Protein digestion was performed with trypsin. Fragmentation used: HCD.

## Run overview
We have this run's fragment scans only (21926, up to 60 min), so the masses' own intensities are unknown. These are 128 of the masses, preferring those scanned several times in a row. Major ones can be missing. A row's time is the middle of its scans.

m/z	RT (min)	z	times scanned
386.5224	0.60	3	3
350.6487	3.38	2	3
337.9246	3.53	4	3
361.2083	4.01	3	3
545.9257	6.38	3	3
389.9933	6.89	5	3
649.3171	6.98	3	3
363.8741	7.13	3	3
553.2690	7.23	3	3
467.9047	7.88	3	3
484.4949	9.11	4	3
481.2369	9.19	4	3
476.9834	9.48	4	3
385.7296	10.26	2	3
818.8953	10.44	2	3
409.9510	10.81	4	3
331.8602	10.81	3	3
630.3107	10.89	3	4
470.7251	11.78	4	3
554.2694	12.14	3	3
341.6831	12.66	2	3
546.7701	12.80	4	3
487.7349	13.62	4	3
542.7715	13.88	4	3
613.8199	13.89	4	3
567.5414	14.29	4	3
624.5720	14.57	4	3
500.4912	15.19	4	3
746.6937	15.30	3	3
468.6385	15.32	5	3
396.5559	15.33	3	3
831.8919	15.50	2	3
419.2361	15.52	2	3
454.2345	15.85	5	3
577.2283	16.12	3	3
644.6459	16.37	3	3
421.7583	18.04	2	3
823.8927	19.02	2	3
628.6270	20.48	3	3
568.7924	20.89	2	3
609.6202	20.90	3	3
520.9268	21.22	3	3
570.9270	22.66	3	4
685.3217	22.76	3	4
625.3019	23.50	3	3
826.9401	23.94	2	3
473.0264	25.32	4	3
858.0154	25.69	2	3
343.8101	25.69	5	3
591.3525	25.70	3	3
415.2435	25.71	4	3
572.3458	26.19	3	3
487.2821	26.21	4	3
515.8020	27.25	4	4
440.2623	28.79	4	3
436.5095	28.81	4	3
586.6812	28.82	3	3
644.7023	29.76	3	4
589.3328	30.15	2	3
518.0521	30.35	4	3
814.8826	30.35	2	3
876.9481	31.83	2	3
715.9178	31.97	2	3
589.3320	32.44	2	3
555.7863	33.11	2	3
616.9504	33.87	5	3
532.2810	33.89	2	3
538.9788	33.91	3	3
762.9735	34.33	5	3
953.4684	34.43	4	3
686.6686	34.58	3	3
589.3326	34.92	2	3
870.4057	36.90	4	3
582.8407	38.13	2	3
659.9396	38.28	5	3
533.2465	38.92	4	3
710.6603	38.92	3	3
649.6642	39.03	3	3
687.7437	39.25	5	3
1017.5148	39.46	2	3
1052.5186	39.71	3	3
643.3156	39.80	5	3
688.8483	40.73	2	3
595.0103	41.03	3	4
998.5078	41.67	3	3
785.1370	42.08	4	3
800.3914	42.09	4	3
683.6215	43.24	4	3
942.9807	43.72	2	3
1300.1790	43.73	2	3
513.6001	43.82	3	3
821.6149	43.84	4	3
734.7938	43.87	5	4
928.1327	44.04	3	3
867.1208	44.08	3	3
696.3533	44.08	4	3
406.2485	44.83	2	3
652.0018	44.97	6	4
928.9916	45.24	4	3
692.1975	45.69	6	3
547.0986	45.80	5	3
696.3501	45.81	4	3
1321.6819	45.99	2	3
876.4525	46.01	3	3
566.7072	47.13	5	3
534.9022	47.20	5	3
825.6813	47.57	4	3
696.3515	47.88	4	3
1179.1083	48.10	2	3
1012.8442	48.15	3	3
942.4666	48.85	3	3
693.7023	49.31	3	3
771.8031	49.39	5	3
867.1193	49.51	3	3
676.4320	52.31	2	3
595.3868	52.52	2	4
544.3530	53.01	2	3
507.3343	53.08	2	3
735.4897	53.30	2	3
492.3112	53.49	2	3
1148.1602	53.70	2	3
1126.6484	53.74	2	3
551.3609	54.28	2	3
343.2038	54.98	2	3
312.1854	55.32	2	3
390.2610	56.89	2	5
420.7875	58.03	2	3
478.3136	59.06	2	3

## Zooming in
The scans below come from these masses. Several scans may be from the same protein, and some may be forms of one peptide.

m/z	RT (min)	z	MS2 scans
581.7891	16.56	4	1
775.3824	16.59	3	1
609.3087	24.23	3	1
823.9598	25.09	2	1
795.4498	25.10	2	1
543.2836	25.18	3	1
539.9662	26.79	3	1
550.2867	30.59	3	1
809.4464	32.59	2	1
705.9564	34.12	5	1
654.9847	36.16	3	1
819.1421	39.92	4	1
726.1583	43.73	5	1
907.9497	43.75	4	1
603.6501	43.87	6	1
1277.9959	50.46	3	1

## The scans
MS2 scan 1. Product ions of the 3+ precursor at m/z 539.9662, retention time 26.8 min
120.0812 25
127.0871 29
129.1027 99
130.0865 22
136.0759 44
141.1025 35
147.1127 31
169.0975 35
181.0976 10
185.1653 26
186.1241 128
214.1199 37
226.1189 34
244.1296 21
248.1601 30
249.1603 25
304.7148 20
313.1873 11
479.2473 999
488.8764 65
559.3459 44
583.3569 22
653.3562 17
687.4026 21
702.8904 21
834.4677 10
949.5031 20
Proposed peptides:
1. NVVLDKS[+27.9949]FGAPTITK [0.90]
Explained peaks:
  147.1127 y_1
  248.1601 y_2
  559.3459 y_5
  687.4026 y_7
  834.4677 y_8
  949.5031 y_9
  653.3562 y_12(2+)
  702.8904 y_13(2+)
  214.1199 b_2
  313.1873 b_3
  129.1027 y_1-18
  130.0865 y_1-17
  186.1241 a_2
  226.1189 GAP internal
  120.0812 Imm-F

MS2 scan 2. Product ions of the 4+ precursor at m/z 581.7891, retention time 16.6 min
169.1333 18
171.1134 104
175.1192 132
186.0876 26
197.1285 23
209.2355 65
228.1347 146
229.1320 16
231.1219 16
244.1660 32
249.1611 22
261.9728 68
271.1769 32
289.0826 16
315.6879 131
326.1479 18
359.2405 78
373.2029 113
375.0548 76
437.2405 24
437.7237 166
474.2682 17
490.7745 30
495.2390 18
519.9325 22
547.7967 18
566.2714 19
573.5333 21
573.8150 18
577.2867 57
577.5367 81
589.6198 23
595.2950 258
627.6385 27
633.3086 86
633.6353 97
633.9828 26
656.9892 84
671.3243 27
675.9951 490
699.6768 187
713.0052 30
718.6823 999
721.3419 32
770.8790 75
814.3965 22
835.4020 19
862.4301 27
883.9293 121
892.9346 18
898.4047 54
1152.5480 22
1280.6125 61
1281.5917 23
Proposed peptides:
1. GLGAGANPEVGRNAADEDRDALR [0.99]
Explained peaks:
  175.1192 y_1
  359.2405 y_3
  474.2682 y_4
  315.6879 y_5(2+)
  373.2029 y_6(2+)
  437.7237 y_7(2+)
  495.2390 y_8(2+)
  566.2714 y_10(2+)
  519.9325 y_14(3+)
  595.2950 y_16(3+)
  633.3086 y_17(3+)
  656.9892 y_18(3+)
  675.9951 y_19(3+)
  699.6768 y_20(3+)
  718.6823 y_21(3+)
  171.1134 b_2
  228.1347 b_3
  271.1769 y_2-17
  721.3419 y_13-17(2+)
  770.8790 y_14-17(2+)
  835.4020 y_15-17(2+)
  883.9293 y_16-17(2+)
  577.2867 prec-18(4+)
  577.5367 prec-17(4+)
  186.0876 AN internal

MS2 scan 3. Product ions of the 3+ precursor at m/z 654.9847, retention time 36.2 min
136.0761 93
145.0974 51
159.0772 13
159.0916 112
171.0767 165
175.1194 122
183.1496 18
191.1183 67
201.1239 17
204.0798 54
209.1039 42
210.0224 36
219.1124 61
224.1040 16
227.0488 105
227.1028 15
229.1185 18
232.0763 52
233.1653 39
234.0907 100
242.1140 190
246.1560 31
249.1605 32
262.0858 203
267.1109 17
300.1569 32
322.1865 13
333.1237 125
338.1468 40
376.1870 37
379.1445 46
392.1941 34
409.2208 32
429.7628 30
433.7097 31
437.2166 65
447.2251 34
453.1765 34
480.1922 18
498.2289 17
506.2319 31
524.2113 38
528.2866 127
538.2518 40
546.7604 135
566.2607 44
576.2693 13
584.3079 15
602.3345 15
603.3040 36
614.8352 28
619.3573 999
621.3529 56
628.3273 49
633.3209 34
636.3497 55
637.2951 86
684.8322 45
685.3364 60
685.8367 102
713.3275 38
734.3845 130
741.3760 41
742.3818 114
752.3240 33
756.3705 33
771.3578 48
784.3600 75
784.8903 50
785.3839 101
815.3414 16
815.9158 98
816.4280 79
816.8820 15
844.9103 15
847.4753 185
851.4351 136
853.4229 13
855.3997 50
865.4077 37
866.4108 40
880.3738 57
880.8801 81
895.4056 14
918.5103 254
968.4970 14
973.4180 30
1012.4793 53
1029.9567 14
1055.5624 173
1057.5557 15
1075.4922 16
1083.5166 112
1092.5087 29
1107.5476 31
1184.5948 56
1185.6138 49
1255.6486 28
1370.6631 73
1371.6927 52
Proposed peptides:
1. TC[+57.0215]AFIDAEHALDPIYAR [0.99]
Explained peaks:
  175.1194 y_1
  246.1560 y_2
  409.2208 y_3
  619.3573 y_5
  734.3845 y_6
  847.4753 y_7
  918.5103 y_8
  1055.5624 y_9
  528.2866 y_9(2+)
  1255.6486 y_11
  628.3273 y_11(2+)
  1370.6631 y_12
  685.8367 y_12(2+)
  742.3818 y_13(2+)
  815.9158 y_14(2+)
  851.4351 y_15(2+)
  262.0858 b_2
  333.1237 b_3
  480.1922 b_4
  392.1941 y_3-17
  602.3345 y_5-17
  234.0907 a_2
  191.1183 AF-28 internal
  201.1239 ID-28 internal
  204.0798 C[+57.0215]A-28 internal
  209.1039 HA internal
  219.1124 AF internal
  229.1185 ID internal
  232.0763 C[+57.0215]A internal
  267.1109 EH internal
  300.1569 IDA internal
  322.1865 HAL internal
  338.1468 AEH internal
  376.1870 FID internal
  379.1445 C[+57.0215]AF internal
  437.2166 HALD internal
  447.2251 AFID internal
  453.1765 DAEH internal
  136.0761 Imm-Y

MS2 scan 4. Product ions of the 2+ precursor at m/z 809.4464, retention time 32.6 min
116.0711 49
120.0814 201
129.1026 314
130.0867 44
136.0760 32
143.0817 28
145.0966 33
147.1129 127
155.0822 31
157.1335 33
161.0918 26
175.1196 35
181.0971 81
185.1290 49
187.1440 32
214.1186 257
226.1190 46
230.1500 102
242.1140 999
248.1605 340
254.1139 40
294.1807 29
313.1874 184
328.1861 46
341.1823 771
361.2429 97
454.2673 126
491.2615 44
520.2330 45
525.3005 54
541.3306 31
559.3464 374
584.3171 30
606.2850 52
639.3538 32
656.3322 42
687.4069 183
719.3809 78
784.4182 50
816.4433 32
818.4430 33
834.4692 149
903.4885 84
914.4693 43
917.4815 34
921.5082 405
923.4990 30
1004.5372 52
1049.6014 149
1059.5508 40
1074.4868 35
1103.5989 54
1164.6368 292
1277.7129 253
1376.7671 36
Same neutral mass as scan 1, at another charge, but 6 min later. A modification may sit on another residue here, which would move the fragments between the two sites. Shared peaks include that scan's y_1, y_2, y_5, y_7 and y_8.
Proposed peptides:
1. [+27.9949]-NVVLDKSFGAPTITK [0.90]
Explained peaks:
  147.1129 y_1
  248.1605 y_2
  361.2429 y_3
  559.3464 y_5
  687.4069 y_7
  834.4692 y_8
  921.5082 y_9
  1049.6014 y_10
  525.3005 y_10(2+)
  1164.6368 y_11
  1277.7129 y_12
  639.3538 y_12(2+)
  1376.7671 y_13
  242.1140 b_2
  341.1823 b_3
  454.2673 b_4
  784.4182 b_7
  1059.5508 b_10
  129.1026 y_1-18
  130.0867 y_1-17
  230.1500 y_2-18
  541.3306 y_5-18
  903.4885 y_9-18
  914.4693 b_8-17
  214.1186 a_2
  313.1874 a_3
  226.1190 GAP internal
  328.1861 VLD internal
  120.0814 Imm-F

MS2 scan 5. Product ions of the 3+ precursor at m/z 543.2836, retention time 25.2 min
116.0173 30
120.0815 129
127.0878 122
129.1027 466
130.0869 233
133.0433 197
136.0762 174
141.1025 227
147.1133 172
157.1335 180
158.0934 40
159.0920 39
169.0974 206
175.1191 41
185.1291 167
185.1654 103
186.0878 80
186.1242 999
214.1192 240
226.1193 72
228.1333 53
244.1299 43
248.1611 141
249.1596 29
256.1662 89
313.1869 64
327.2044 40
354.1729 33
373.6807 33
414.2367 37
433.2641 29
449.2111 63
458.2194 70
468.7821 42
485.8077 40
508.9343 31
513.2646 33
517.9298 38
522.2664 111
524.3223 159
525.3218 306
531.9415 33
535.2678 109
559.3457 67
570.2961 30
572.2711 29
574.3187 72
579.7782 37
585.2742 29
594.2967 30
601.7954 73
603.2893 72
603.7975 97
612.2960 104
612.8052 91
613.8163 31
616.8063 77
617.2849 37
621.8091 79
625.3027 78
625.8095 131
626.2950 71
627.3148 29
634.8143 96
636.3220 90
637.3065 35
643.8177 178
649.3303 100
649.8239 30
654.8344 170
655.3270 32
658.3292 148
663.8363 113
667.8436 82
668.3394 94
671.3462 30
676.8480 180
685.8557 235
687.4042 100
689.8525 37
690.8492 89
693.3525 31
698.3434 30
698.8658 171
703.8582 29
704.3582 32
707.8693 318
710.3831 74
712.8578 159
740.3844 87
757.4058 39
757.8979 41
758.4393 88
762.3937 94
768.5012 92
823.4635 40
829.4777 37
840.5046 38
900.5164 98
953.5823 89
Compared with scan 4, the neutral mass is about 9.95 Da heavier. Recurring here: scan 4's y_1, y_2, y_5 and y_7.
Proposed peptides:
1. NVVLDKSFGAPTITK with a calcium ion in place of two protons (+37.947 Da) (unlocalised) [0.90]
Explained peaks:
  147.1133 y_1
  248.1611 y_2
  559.3457 y_5
  687.4042 y_7
  601.7954 y_11(2+)
  658.3292 y_12(2+)
  707.8693 y_13(2+)
  757.4058 y_14(2+)
  214.1192 b_2
  313.1869 b_3
  354.1729 b_6(2+)
  690.8492 b_13(2+)
  129.1027 y_1-18
  130.0869 y_1-17
  649.3303 y_12-18(2+)
  649.8239 y_12-17(2+)
  698.8658 y_13-18(2+)
  625.3027 b_12-18(2+)
  186.1242 a_2
  226.1193 GAP internal
  120.0815 Imm-F

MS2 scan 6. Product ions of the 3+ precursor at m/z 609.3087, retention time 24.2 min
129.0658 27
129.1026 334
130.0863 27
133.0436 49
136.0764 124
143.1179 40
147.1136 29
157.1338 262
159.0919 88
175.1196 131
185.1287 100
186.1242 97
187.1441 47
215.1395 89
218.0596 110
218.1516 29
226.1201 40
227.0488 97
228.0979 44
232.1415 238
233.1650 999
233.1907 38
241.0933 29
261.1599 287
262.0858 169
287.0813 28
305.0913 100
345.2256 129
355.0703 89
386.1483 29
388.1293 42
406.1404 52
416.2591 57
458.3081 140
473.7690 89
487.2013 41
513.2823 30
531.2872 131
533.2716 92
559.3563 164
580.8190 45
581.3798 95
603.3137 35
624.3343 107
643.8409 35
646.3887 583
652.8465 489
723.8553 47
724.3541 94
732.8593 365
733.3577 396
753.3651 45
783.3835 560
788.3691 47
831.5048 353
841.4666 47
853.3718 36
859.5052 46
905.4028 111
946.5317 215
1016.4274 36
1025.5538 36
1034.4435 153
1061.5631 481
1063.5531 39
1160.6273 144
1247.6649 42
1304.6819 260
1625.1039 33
Proposed peptides:
1. FLTC[+57.0215]GSVDDGKSTLIGR [0.99]
Explained peaks:
  175.1196 y_1
  232.1415 y_2
  345.2256 y_3
  458.3081 y_4
  559.3563 y_5
  646.3887 y_6
  831.5048 y_8
  416.2591 y_8(2+)
  946.5317 y_9
  473.7690 y_9(2+)
  1061.5631 y_10
  531.2872 y_10(2+)
  1160.6273 y_11
  580.8190 y_11(2+)
  1247.6649 y_12
  624.3343 y_12(2+)
  1304.6819 y_13
  652.8465 y_13(2+)
  732.8593 y_14(2+)
  783.3835 y_15(2+)
  261.1599 b_2
  643.8409 y_13-18(2+)
  723.8553 y_14-18(2+)
  724.3541 y_14-17(2+)
  233.1650 a_2
  603.3137 prec-18(3+)
  186.1242 GK internal
  187.1441 LT-28 internal
  215.1395 LT internal
  218.0596 C[+57.0215]G internal
  262.0858 TC[+57.0215] internal
  287.0813 C[+57.0215]GS-18 internal
  305.0913 C[+57.0215]GS internal
  406.1404 TC[+57.0215]GS internal
  133.0436 Imm-C(cam)
  733.3577 y_14(2+) isotope

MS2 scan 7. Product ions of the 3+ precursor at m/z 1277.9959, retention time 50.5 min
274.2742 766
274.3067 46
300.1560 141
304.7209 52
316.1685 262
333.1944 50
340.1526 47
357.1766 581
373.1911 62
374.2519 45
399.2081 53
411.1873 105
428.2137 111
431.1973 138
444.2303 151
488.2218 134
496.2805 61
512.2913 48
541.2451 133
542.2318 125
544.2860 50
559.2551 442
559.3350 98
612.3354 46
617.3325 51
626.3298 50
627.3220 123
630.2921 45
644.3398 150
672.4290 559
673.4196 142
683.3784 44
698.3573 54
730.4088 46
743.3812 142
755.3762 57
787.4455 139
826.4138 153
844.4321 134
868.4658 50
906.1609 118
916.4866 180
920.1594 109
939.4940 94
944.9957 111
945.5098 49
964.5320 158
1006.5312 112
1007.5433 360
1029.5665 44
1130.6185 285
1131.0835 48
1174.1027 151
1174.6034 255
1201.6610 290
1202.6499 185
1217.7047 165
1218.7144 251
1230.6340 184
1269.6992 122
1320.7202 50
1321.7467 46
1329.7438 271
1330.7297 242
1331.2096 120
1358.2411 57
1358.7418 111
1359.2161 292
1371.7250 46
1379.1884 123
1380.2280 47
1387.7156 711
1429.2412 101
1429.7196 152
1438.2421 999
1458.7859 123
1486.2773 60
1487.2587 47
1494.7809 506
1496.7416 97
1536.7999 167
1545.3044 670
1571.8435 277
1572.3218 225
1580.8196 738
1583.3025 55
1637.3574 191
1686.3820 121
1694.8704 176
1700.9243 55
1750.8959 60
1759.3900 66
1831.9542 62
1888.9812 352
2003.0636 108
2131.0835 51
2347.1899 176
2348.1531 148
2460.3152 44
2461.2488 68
Proposed peptides:
1. AMLQDIATLTGGTVISEEIGMELEKATLEDLGQAKR [0.99]
Explained peaks:
  374.2519 y_3
  559.3350 y_5
  787.4455 y_7
  916.4866 y_8
  1029.5665 y_9
  1130.6185 y_10
  1201.6610 y_11
  1329.7438 y_12
  1458.7859 y_13
  1700.9243 y_15
  1831.9542 y_16
  1888.9812 y_17
  944.9957 y_17(2+)
  2131.0835 y_19
  2347.1899 y_21
  1174.1027 y_21(2+)
  1230.6340 y_22(2+)
  1359.2161 y_25(2+)
  1387.7156 y_26(2+)
  1438.2421 y_27(2+)
  1494.7809 y_28(2+)
  1545.3044 y_29(2+)
  1580.8196 y_30(2+)
  1694.8704 y_32(2+)
  316.1685 b_3
  444.2303 b_4
  559.2551 b_5
  743.3812 b_7
  844.4321 b_8
  1637.3574 b_31(2+)
  1379.1884 y_26-17(2+)
  1429.2412 y_27-18(2+)
  1429.7196 y_27-17(2+)
  1486.2773 y_28-17(2+)
  1536.7999 y_29-17(2+)
  1571.8435 y_30-18(2+)
  1572.3218 y_30-17(2+)
  1686.3820 y_32-17(2+)
  541.2451 b_5-18
  542.2318 b_5-17
  826.4138 b_8-18
  939.4940 b_9-18
  300.1560 DIA internal
  357.1766 LQD internal
  373.1911 MLQ internal
  428.2137 QDIA internal
  431.1973 EIGM internal
  488.2218 MLQD internal
  1174.6034 y_21(2+) isotope

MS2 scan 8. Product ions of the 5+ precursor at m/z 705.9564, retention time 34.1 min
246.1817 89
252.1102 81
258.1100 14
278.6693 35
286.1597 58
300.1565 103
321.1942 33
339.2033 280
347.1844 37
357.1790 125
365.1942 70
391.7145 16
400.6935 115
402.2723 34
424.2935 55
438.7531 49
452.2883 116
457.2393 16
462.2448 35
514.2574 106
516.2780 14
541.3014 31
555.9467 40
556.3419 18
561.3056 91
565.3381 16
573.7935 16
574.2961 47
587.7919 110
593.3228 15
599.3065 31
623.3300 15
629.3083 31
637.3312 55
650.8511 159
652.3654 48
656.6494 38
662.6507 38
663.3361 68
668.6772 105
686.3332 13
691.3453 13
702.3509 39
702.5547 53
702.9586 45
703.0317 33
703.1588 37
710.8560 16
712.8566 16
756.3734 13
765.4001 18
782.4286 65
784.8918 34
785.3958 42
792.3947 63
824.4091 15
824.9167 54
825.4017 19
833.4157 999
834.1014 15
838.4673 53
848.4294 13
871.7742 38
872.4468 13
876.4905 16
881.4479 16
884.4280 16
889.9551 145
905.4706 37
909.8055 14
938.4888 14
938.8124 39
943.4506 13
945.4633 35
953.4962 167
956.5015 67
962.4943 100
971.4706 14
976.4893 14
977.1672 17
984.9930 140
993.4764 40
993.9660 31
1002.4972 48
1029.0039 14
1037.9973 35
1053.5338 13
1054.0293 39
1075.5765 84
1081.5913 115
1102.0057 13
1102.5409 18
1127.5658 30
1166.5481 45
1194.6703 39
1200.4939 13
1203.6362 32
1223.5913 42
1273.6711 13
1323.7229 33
Proposed peptides:
1. HNLPHNSLNFVFHGGSGSTAQEIKDSVSYGVVK [0.99]
Explained peaks:
  246.1817 y_2
  402.2723 y_4
  565.3381 y_5
  652.3654 y_6
  838.4673 y_8
  953.4962 y_9
  1081.5913 y_10
  541.3014 y_10(2+)
  1194.6703 y_11
  1323.7229 y_12
  956.5015 y_19(2+)
  984.9930 y_20(2+)
  1053.5338 y_21(2+)
  871.7742 y_25(3+)
  938.4888 y_27(3+)
  976.4893 y_28(3+)
  252.1102 b_2
  365.1942 b_3
  462.2448 b_4
  599.3065 b_5
  300.1565 b_5(2+)
  357.1790 b_6(2+)
  400.6935 b_7(2+)
  457.2393 b_8(2+)
  514.2574 b_9(2+)
  587.7919 b_10(2+)
  637.3312 b_11(2+)
  710.8560 b_12(2+)
  1037.9973 b_20(2+)
  1166.5481 b_22(2+)
  347.1844 b_3-18
  943.4506 b_18-17(2+)
  993.4764 b_19-18(2+)
  993.9660 b_19-17(2+)
  1029.0039 b_20-18(2+)
  702.3509 prec-18(5+)
  702.5547 prec-17(5+)

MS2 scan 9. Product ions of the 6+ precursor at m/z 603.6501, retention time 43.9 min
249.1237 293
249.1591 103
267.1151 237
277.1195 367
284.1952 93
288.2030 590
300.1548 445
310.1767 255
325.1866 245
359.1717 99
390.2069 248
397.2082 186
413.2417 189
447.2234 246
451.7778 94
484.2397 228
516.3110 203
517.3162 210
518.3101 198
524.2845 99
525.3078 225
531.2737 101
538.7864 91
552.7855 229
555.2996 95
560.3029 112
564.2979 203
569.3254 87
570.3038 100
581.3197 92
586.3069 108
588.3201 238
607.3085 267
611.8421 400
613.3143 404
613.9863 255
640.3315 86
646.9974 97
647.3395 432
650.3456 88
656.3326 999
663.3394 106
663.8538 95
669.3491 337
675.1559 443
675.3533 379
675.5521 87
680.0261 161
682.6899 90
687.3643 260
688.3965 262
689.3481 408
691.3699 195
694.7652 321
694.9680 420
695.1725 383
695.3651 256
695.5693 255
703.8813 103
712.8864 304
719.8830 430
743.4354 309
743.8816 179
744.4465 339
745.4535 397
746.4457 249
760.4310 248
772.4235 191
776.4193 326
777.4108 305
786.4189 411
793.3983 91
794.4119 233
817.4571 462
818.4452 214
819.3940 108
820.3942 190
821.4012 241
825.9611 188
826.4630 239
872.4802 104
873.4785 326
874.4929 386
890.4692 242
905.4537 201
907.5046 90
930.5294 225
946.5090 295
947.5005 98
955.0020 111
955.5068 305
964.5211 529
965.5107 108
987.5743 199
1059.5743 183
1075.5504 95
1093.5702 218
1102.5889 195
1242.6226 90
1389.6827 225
Proposed peptides:
1. FVDRGERPFVLGPTHEEVITDLIRNELSSYK [0.99]
Explained peaks:
  310.1767 y_2
  397.2082 y_3
  484.2397 y_4
  555.2996 y_9(2+)
  611.8421 y_10(2+)
  669.3491 y_11(2+)
  719.8830 y_12(2+)
  776.4193 y_13(2+)
  825.9611 y_14(2+)
  890.4692 y_15(2+)
  955.0020 y_16(2+)
  682.6899 y_17(3+)
  552.7855 b_9(2+)
  687.3643 b_12(2+)
  786.4189 b_14(2+)
  570.3038 b_15(3+)
  613.3143 b_16(3+)
  656.3326 b_17(3+)
  689.3481 b_18(3+)
  964.5211 b_25(3+)
  817.4571 y_14-17(2+)
  650.3456 b_11-17(2+)
  777.4108 b_14-18(2+)
  826.4630 y_14(2+) isotope

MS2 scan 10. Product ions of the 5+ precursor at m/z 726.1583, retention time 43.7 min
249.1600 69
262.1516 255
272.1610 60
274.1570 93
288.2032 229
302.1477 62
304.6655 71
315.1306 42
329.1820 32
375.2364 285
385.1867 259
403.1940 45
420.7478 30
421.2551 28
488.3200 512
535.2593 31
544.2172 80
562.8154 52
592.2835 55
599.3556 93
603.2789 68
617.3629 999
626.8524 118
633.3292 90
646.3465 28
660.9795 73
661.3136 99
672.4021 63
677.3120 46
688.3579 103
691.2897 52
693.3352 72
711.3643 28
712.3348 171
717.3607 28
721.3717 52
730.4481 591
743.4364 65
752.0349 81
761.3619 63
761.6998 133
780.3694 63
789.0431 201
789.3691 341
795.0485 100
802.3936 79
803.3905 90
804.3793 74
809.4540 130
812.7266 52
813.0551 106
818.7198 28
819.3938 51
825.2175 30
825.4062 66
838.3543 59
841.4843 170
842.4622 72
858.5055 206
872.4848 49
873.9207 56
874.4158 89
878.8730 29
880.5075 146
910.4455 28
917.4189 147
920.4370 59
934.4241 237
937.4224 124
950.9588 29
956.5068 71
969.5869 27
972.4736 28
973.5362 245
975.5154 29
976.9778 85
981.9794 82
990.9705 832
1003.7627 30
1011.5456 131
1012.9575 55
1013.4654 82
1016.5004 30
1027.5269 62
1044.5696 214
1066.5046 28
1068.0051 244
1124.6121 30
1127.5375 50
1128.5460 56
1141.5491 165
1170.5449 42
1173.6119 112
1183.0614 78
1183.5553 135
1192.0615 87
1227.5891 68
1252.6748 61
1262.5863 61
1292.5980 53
Proposed peptides:
1. YAGHDFFVKC[+57.0215]DERELLPGFTAEADQLELLSR [0.99]
Explained peaks:
  262.1516 y_2
  375.2364 y_3
  488.3200 y_4
  617.3629 y_5
  730.4481 y_6
  858.5055 y_7
  973.5362 y_8
  1044.5696 y_9
  1173.6119 y_10
  544.2172 b_5
  691.2897 b_6
  838.3543 b_7
  937.4224 b_8
  934.4241 b_15(2+)
  990.9705 b_16(2+)
  660.9795 b_16(3+)
  693.3352 b_17(3+)
  1068.0051 b_18(2+)
  712.3348 b_18(3+)
  1141.5491 b_19(2+)
  761.3619 b_19(3+)
  1192.0615 b_20(2+)
  795.0485 b_20(3+)
  1227.5891 b_21(2+)
  818.7198 b_21(3+)
  599.3556 y_5-18
  841.4843 y_7-17
  420.7478 y_7-18(2+)
  956.5068 y_8-17
  1183.0614 b_20-18(2+)
  1183.5553 b_20-17(2+)
  315.1306 ADQ internal
  603.2789 PGFTAE internal
  661.3136 b_16(3+) isotope
  761.6998 b_19(3+) isotope

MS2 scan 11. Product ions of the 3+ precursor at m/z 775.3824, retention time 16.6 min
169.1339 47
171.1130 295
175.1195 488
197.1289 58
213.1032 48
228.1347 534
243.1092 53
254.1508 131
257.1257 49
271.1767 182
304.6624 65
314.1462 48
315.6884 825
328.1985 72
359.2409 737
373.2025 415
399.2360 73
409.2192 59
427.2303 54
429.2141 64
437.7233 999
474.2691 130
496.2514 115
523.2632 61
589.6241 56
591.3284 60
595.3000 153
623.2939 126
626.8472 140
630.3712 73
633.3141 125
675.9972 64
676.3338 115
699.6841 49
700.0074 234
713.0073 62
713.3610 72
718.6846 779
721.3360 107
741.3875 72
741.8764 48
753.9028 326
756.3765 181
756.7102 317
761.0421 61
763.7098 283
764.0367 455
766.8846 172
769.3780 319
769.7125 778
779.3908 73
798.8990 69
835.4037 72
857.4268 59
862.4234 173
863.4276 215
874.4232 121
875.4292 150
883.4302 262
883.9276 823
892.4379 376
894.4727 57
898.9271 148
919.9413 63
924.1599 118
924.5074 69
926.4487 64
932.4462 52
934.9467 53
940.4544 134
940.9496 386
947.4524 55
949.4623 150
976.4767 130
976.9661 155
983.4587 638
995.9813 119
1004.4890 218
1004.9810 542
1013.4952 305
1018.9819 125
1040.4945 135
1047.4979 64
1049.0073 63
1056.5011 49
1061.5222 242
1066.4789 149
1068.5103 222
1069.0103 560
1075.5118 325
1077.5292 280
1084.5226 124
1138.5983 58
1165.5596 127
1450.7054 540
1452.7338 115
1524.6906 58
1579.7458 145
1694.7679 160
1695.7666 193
The same neutral mass as scan 2, at another charge and at about the same time. Shared peaks include scan 2's b_3, y_1, y_3, y_4, y_5(2+), y_6(2+), y_7(2+) and y_21(3+).
Proposed peptides:
1. GLGAGANPEVGRNAADEDRDALR [0.99]
Explained peaks:
  175.1195 y_1
  359.2409 y_3
  474.2691 y_4
  630.3712 y_5
  315.6884 y_5(2+)
  373.2025 y_6(2+)
  437.7233 y_7(2+)
  623.2939 y_11(2+)
  779.3908 y_14(2+)
  892.4379 y_16(2+)
  949.4623 y_17(2+)
  1013.4952 y_19(2+)
  1049.0073 y_20(2+)
  1077.5292 y_21(2+)
  718.6846 y_21(3+)
  756.3765 y_22(3+)
  171.1130 b_2
  228.1347 b_3
  427.2303 b_6
  1450.7054 b_16
  1579.7458 b_17
  1694.7679 b_18
  983.4587 b_20(2+)
  1018.9819 b_21(2+)
  1075.5118 b_22(2+)
  271.1767 y_2-17
  429.2141 y_7-17(2+)
  721.3360 y_13-17(2+)
  835.4037 y_15-17(2+)
  883.4302 y_16-18(2+)
  883.9276 y_16-17(2+)
  940.4544 y_17-18(2+)
  940.9496 y_17-17(2+)
  976.4767 y_18-17(2+)
  1004.4890 y_19-18(2+)
  1004.9810 y_19-17(2+)
  1040.4945 y_20-17(2+)
  1068.5103 y_21-18(2+)
  1069.0103 y_21-17(2+)
  409.2192 b_6-18
  523.2632 b_7-18
  399.2360 a_6
  769.3780 prec-18(3+)
  769.7125 prec-17(3+)
  243.1092 GAN internal
  257.1257 NAA internal
  314.1462 AGAN internal
  756.7102 y_22(3+) isotope
  1695.7666 b_18 isotope

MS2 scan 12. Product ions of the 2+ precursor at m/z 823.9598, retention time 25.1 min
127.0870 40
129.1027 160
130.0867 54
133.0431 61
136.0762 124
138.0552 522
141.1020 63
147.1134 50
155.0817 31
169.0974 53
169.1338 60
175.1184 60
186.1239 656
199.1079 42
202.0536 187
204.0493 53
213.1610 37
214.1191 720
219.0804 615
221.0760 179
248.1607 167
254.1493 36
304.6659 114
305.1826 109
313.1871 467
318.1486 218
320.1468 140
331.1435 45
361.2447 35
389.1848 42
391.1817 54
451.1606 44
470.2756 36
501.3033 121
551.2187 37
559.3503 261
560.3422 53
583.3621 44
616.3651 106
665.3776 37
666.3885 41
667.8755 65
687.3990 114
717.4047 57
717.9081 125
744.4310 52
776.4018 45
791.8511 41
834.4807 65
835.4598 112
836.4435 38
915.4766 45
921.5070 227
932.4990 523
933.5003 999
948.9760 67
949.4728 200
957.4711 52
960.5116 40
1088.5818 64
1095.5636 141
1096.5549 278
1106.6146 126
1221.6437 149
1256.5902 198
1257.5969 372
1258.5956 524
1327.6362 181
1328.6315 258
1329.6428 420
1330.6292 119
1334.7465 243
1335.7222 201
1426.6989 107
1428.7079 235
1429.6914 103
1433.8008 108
Against scan 5, this peptide measures about 19.08 Da heavier. Recurring here: scan 5's b_2, b_3, y_1, y_2, y_5 and y_7. Shifted by that mass, divided by the ion's charge: that scan's y_12(2+) to 667.8755, y_13(2+) to 717.4047.
Proposed peptides:
1. NVVLDK[+57.0215]SFGAPTITK [0.75]
2. something unlisted [0.25]
Explained peaks:
  147.1134 y_1
  248.1607 y_2
  361.2447 y_3
  559.3503 y_5
  687.3990 y_7
  834.4807 y_8
  921.5070 y_9
  1106.6146 y_10
  1221.6437 y_11
  1334.7465 y_12
  667.8755 y_12(2+)
  1433.8008 y_13
  717.4047 y_13(2+)
  214.1191 b_2
  313.1871 b_3
  960.5116 b_8
  1088.5818 b_10
  129.1027 y_1-18
  130.0867 y_1-17
  186.1239 a_2

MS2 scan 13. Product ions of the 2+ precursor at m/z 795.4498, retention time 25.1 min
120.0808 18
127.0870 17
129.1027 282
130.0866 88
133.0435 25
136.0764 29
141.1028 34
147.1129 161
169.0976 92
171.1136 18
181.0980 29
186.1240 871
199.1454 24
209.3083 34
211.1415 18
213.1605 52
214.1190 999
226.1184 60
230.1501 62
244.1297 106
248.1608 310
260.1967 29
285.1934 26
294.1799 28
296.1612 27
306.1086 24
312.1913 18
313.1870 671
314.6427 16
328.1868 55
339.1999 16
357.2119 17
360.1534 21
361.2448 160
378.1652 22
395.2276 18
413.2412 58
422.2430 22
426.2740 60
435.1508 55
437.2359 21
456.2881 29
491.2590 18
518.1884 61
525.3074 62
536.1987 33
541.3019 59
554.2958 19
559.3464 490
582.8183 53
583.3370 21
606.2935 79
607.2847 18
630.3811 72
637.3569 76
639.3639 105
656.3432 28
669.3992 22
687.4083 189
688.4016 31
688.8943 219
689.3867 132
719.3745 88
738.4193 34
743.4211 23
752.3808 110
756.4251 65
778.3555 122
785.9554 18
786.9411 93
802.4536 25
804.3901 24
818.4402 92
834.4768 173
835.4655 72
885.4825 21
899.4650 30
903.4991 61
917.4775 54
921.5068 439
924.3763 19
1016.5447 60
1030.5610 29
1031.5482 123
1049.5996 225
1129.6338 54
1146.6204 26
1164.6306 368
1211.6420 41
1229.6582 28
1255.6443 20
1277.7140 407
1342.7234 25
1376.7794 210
Against scan 1, the neutral mass is about 27.99 Da lighter. Shared peaks include scan 1's b_2, b_3, y_1, y_2, y_5, y_7 and y_8. Shifted by that mass, divided by the ion's charge: that scan's y_9 to 921.5068, y_12(2+) to 639.3639, y_13(2+) to 688.8943.
Proposed peptides:
1. NVVLDKSFGAPTITK [0.99]
Explained peaks:
  147.1129 y_1
  248.1608 y_2
  361.2448 y_3
  559.3464 y_5
  630.3811 y_6
  687.4083 y_7
  834.4768 y_8
  921.5068 y_9
  1049.5996 y_10
  525.3074 y_10(2+)
  1164.6306 y_11
  582.8183 y_11(2+)
  1277.7140 y_12
  639.3639 y_12(2+)
  1376.7794 y_13
  688.8943 y_13(2+)
  738.4193 y_14(2+)
  214.1190 b_2
  313.1870 b_3
  426.2740 b_4
  541.3019 b_5
  669.3992 b_6
  756.4251 b_7
  903.4991 b_8
  1031.5482 b_10
  1229.6582 b_12
  1342.7234 b_13
  129.1027 y_1-18
  130.0866 y_1-17
  230.1501 y_2-18
  1146.6204 y_11-18
  296.1612 b_3-17
  885.4825 b_8-18
  1211.6420 b_12-18
  186.1240 a_2
  285.1934 a_3
  786.9411 prec-17(2+)
  141.1028 AP-28 internal
  169.0976 AP internal
  199.1454 VV internal
  213.1605 VL internal
  226.1184 GAP internal
  244.1297 DK internal
  294.1799 PTI-18 internal
  312.1913 PTI internal
  328.1868 VLD internal
  357.2119 LDK internal
  413.2412 PTIT internal
  120.0808 Imm-F

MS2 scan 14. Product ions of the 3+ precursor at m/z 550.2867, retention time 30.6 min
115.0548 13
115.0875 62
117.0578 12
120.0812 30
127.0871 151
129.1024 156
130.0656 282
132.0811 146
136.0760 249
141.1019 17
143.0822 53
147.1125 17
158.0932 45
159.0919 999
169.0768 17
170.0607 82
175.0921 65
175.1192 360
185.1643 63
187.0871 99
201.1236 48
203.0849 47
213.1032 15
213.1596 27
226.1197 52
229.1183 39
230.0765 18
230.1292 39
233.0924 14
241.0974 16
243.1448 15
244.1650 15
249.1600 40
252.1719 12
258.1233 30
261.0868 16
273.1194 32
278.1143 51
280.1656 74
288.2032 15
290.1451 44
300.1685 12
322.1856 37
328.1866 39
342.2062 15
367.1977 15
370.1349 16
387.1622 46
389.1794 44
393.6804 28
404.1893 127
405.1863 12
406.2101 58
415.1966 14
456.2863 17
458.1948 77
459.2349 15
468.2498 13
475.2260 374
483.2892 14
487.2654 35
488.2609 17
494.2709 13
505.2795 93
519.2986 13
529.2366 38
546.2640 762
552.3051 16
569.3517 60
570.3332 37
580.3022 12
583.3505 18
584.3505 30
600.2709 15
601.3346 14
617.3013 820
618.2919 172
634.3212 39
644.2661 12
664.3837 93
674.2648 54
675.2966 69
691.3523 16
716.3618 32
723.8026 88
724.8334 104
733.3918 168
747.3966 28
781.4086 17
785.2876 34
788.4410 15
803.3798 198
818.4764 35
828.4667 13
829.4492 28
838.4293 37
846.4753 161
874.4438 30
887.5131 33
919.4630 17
Proposed peptides:
1. YNKVIDIWAAANDR [0.99]
Explained peaks:
  175.1192 y_1
  290.1451 y_2
  404.1893 y_3
  475.2260 y_4
  546.2640 y_5
  617.3013 y_6
  803.3798 y_7
  278.1143 b_2
  406.2101 b_3
  505.2795 b_4
  733.3918 b_6
  367.1977 b_6(2+)
  846.4753 b_7
  552.3051 b_9(2+)
  158.0932 y_1-17
  273.1194 y_2-17
  387.1622 y_3-17
  458.1948 y_4-17
  529.2366 y_5-17
  600.2709 y_6-17
  393.6804 y_7-17(2+)
  261.0868 b_2-17
  389.1794 b_3-17
  487.2654 b_4-18
  601.3346 b_5-17
  716.3618 b_6-17
  828.4667 b_7-18
  829.4492 b_7-17
  818.4764 a_7
  115.0875 AA-28 internal
  143.0822 AA internal
  185.1643 VI-28 internal
  201.1236 ID-28 internal
  213.1596 VI internal
  229.1183 ID internal
  230.0765 ND internal
  230.1292 WA-28 internal
  243.1448 NK internal
  258.1233 WA internal
  300.1685 IW internal
  328.1866 VID internal
  415.1966 DIW internal
  136.0760 Imm-Y
  159.0919 Imm-W

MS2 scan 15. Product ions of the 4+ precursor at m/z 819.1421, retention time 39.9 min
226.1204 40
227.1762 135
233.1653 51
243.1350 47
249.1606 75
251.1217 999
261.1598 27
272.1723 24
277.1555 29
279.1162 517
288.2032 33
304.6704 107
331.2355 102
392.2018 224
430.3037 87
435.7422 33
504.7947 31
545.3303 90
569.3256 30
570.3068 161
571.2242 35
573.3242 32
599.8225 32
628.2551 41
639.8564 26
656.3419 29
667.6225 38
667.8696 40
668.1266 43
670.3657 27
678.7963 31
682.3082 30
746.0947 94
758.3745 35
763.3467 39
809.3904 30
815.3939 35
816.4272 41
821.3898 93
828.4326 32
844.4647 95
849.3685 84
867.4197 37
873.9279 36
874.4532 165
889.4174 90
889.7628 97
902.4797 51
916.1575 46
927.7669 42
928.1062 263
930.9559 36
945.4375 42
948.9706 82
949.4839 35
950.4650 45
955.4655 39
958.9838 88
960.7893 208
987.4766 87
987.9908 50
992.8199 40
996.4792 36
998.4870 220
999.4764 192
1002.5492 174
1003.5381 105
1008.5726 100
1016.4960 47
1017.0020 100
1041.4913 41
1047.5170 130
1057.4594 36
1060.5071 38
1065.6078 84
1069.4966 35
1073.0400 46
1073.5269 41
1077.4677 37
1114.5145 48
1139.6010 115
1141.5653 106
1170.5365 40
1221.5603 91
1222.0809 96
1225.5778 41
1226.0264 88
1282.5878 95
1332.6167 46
Proposed peptides:
1. MFLVDSHC[+57.0215]HLDGLDYESLHKDVDDVLAK at M+2 [0.99]
Explained peaks:
  331.2355 y_3
  430.3037 y_4
  545.3303 y_5
  874.4532 y_8
  1002.5492 y_9
  1139.6010 y_10
  570.3068 y_10(2+)
  670.3657 y_12(2+)
  816.4272 y_14(2+)
  873.9279 y_15(2+)
  958.9838 y_17(2+)
  1016.4960 y_18(2+)
  1073.0400 y_19(2+)
  1141.5653 y_20(2+)
  889.4174 y_23(3+)
  927.7669 y_24(3+)
  960.7893 y_25(3+)
  998.4870 y_26(3+)
  1047.5170 y_27(3+)
  279.1162 b_2
  392.2018 b_3
  763.3467 b_13(2+)
  950.4650 y_17-17(2+)
  251.1217 a_2
  233.1653 FL-28 internal
  261.1598 FL internal
  928.1062 y_24(3+) isotope
  1017.0020 y_18(2+) isotope

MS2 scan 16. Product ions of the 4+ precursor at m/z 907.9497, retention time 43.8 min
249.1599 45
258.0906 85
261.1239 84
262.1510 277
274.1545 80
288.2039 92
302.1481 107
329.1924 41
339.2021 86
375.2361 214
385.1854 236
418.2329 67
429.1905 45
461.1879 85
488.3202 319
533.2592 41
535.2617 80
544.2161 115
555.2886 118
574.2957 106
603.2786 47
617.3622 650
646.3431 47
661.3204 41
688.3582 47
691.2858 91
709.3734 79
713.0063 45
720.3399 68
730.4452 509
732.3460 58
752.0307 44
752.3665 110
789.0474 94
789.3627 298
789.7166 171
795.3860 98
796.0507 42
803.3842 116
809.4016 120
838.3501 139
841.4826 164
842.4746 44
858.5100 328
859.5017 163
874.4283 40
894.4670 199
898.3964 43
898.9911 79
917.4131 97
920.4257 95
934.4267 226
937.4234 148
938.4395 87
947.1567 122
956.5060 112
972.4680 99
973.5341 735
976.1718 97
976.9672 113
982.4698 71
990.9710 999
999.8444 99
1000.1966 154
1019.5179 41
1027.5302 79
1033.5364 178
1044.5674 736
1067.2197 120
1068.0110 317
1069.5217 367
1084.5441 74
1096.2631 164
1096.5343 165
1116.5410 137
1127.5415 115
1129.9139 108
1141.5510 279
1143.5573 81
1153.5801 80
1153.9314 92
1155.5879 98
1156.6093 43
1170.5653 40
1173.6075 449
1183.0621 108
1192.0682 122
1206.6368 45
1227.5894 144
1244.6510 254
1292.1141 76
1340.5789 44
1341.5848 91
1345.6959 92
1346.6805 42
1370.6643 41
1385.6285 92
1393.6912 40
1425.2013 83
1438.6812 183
Proposed peptides:
1. YAGHDFFVKC[+57.0215]DERELLPGFTAEADQLELLSR at M+2 [0.99]
Explained peaks:
  262.1510 y_2
  375.2361 y_3
  488.3202 y_4
  617.3622 y_5
  730.4452 y_6
  858.5100 y_7
  973.5341 y_8
  1044.5674 y_9
  1173.6075 y_10
  1244.6510 y_11
  1345.6959 y_12
  429.1905 b_4
  544.2161 b_5
  691.2858 b_6
  838.3501 b_7
  937.4234 b_8
  533.2592 b_9(2+)
  1340.5789 b_11
  934.4267 b_15(2+)
  990.9710 b_16(2+)
  1068.0110 b_18(2+)
  1141.5510 b_19(2+)
  1192.0682 b_20(2+)
  1227.5894 b_21(2+)
  1292.1141 b_22(2+)
  841.4826 y_7-17
  956.5060 y_8-17
  1027.5302 y_9-17
  1155.5879 y_10-18
  982.4698 b_16-17(2+)
  1183.0621 b_20-18(2+)
  302.1481 PGF internal
  603.2786 PGFTAE internal
  1341.5848 b_11 isotope

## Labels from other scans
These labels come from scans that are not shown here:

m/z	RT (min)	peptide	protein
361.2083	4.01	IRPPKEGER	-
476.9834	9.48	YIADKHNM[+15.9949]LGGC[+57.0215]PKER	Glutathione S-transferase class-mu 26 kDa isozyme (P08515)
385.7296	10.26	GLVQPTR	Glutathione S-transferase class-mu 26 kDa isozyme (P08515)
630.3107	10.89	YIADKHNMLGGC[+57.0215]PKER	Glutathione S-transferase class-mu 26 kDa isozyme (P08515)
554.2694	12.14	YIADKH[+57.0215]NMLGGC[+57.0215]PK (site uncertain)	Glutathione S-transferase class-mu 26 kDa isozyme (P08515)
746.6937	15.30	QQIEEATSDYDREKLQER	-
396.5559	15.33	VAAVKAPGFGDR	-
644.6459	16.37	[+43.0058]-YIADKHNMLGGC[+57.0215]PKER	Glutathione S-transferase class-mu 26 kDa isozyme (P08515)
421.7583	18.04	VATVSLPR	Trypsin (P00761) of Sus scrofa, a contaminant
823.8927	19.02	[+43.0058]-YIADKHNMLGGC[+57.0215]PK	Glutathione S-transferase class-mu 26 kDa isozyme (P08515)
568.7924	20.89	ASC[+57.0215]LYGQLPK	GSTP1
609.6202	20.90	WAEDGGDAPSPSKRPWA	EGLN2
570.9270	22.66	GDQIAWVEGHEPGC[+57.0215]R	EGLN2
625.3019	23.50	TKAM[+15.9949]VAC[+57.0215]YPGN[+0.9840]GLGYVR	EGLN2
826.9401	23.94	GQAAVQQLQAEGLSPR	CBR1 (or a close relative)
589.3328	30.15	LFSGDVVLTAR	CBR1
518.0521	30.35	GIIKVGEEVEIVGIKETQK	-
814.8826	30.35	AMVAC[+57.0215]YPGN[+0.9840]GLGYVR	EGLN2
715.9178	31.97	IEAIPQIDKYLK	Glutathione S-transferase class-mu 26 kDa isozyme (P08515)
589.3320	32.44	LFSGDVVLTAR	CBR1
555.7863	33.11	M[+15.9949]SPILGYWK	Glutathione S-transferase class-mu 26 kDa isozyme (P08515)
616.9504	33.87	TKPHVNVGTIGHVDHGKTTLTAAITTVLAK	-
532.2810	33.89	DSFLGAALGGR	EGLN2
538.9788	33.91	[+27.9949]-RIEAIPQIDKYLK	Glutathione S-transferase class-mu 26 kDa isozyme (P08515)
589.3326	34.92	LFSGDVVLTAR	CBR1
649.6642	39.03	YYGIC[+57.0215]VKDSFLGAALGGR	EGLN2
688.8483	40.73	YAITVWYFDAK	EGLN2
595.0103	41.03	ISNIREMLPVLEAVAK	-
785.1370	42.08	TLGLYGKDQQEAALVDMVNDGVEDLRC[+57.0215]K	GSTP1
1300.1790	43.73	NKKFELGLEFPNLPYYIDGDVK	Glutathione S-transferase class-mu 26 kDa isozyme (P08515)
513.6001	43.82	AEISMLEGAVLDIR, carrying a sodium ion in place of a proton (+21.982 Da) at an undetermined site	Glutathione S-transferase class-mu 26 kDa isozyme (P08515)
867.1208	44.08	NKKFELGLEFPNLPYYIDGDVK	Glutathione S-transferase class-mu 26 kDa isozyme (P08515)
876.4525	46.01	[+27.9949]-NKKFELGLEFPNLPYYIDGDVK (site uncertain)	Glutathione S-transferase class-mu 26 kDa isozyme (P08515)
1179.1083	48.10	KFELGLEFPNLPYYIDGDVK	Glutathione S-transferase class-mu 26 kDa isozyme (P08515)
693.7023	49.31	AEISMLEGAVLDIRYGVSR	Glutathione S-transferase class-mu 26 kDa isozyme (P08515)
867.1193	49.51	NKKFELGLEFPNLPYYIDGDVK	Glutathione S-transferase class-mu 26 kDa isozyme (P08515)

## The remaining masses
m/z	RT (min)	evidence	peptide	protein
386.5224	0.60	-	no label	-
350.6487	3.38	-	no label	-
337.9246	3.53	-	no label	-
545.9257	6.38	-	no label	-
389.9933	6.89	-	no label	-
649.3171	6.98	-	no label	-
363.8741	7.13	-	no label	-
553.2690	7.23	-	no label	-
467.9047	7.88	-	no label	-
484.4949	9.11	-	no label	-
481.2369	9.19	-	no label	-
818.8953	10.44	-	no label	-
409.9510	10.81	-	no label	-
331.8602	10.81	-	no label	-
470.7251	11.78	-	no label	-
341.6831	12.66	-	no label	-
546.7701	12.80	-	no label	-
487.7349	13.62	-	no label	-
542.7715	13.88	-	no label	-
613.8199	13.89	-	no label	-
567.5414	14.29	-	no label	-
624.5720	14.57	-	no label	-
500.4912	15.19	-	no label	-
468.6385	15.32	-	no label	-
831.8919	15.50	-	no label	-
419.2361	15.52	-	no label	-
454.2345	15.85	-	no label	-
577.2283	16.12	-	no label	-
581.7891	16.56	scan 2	GLGAGANPEVGRNAADEDRDALR	-
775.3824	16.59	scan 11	GLGAGANPEVGRNAADEDRDALR	-
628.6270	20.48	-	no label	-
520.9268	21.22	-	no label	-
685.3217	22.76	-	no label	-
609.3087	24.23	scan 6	FLTC[+57.0215]GSVDDGKSTLIGR	-
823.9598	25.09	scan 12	NVVLDK[+57.0215]SFGAPTITK (uncertain)	-
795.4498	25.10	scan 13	NVVLDKSFGAPTITK	-
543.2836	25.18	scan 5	NVVLDKSFGAPTITK and a calcium ion in place of two protons (+37.947 Da), position not fixed by the fragments	-
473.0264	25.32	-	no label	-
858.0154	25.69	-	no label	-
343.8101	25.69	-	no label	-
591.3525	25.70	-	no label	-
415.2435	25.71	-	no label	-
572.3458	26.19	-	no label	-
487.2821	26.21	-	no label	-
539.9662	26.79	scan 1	NVVLDKS[+27.9949]FGAPTITK	-
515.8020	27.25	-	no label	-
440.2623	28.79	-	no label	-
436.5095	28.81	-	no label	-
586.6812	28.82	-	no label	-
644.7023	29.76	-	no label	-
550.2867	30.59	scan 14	YNKVIDIWAAANDR	-
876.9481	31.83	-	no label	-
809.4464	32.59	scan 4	[+27.9949]-NVVLDKSFGAPTITK	-
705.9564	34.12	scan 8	HNLPHNSLNFVFHGGSGSTAQEIKDSVSYGVVK	-
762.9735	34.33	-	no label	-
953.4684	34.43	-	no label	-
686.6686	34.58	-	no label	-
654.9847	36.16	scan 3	TC[+57.0215]AFIDAEHALDPIYAR	-
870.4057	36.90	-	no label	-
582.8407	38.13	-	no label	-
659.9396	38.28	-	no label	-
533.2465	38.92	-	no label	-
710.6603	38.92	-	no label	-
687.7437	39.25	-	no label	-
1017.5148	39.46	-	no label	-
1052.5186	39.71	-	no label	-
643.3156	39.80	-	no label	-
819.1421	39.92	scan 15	MFLVDSHC[+57.0215]HLDGLDYESLHKDVDDVLAK at M+2	-
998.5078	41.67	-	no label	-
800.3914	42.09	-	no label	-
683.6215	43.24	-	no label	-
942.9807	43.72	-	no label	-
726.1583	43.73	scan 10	YAGHDFFVKC[+57.0215]DERELLPGFTAEADQLELLSR	-
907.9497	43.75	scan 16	YAGHDFFVKC[+57.0215]DERELLPGFTAEADQLELLSR at M+2	-
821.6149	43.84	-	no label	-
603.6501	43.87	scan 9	FVDRGERPFVLGPTHEEVITDLIRNELSSYK	-
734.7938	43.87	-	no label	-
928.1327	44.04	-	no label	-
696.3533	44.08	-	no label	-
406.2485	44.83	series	probably a PEG-type polymer or detergent, in a series with steps of C2H4O	-
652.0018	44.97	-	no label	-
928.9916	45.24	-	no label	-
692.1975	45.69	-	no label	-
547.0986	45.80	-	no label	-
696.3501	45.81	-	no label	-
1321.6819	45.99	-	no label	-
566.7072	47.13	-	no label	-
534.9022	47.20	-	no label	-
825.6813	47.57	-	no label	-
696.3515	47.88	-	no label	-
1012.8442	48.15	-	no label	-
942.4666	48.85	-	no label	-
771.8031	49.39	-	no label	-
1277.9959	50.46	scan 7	AMLQDIATLTGGTVISEEIGMELEKATLEDLGQAKR	-
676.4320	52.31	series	probably a PEG-type polymer or detergent, in a series with steps of C2H4O	-
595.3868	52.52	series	probably a PEG-type polymer or detergent, in a series with steps of C2H4O	-
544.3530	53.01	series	probably a PEG-type polymer or detergent, in a series with steps of C2H4O	-
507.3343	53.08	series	probably a PEG-type polymer or detergent, in a series with steps of C2H4O	-
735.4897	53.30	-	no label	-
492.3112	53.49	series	probably a PEG-type polymer or detergent, in a series with steps of C2H4O	-
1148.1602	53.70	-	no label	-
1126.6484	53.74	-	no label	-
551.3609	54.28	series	probably a PEG-type polymer or detergent, in a series with steps of C2H4O	-
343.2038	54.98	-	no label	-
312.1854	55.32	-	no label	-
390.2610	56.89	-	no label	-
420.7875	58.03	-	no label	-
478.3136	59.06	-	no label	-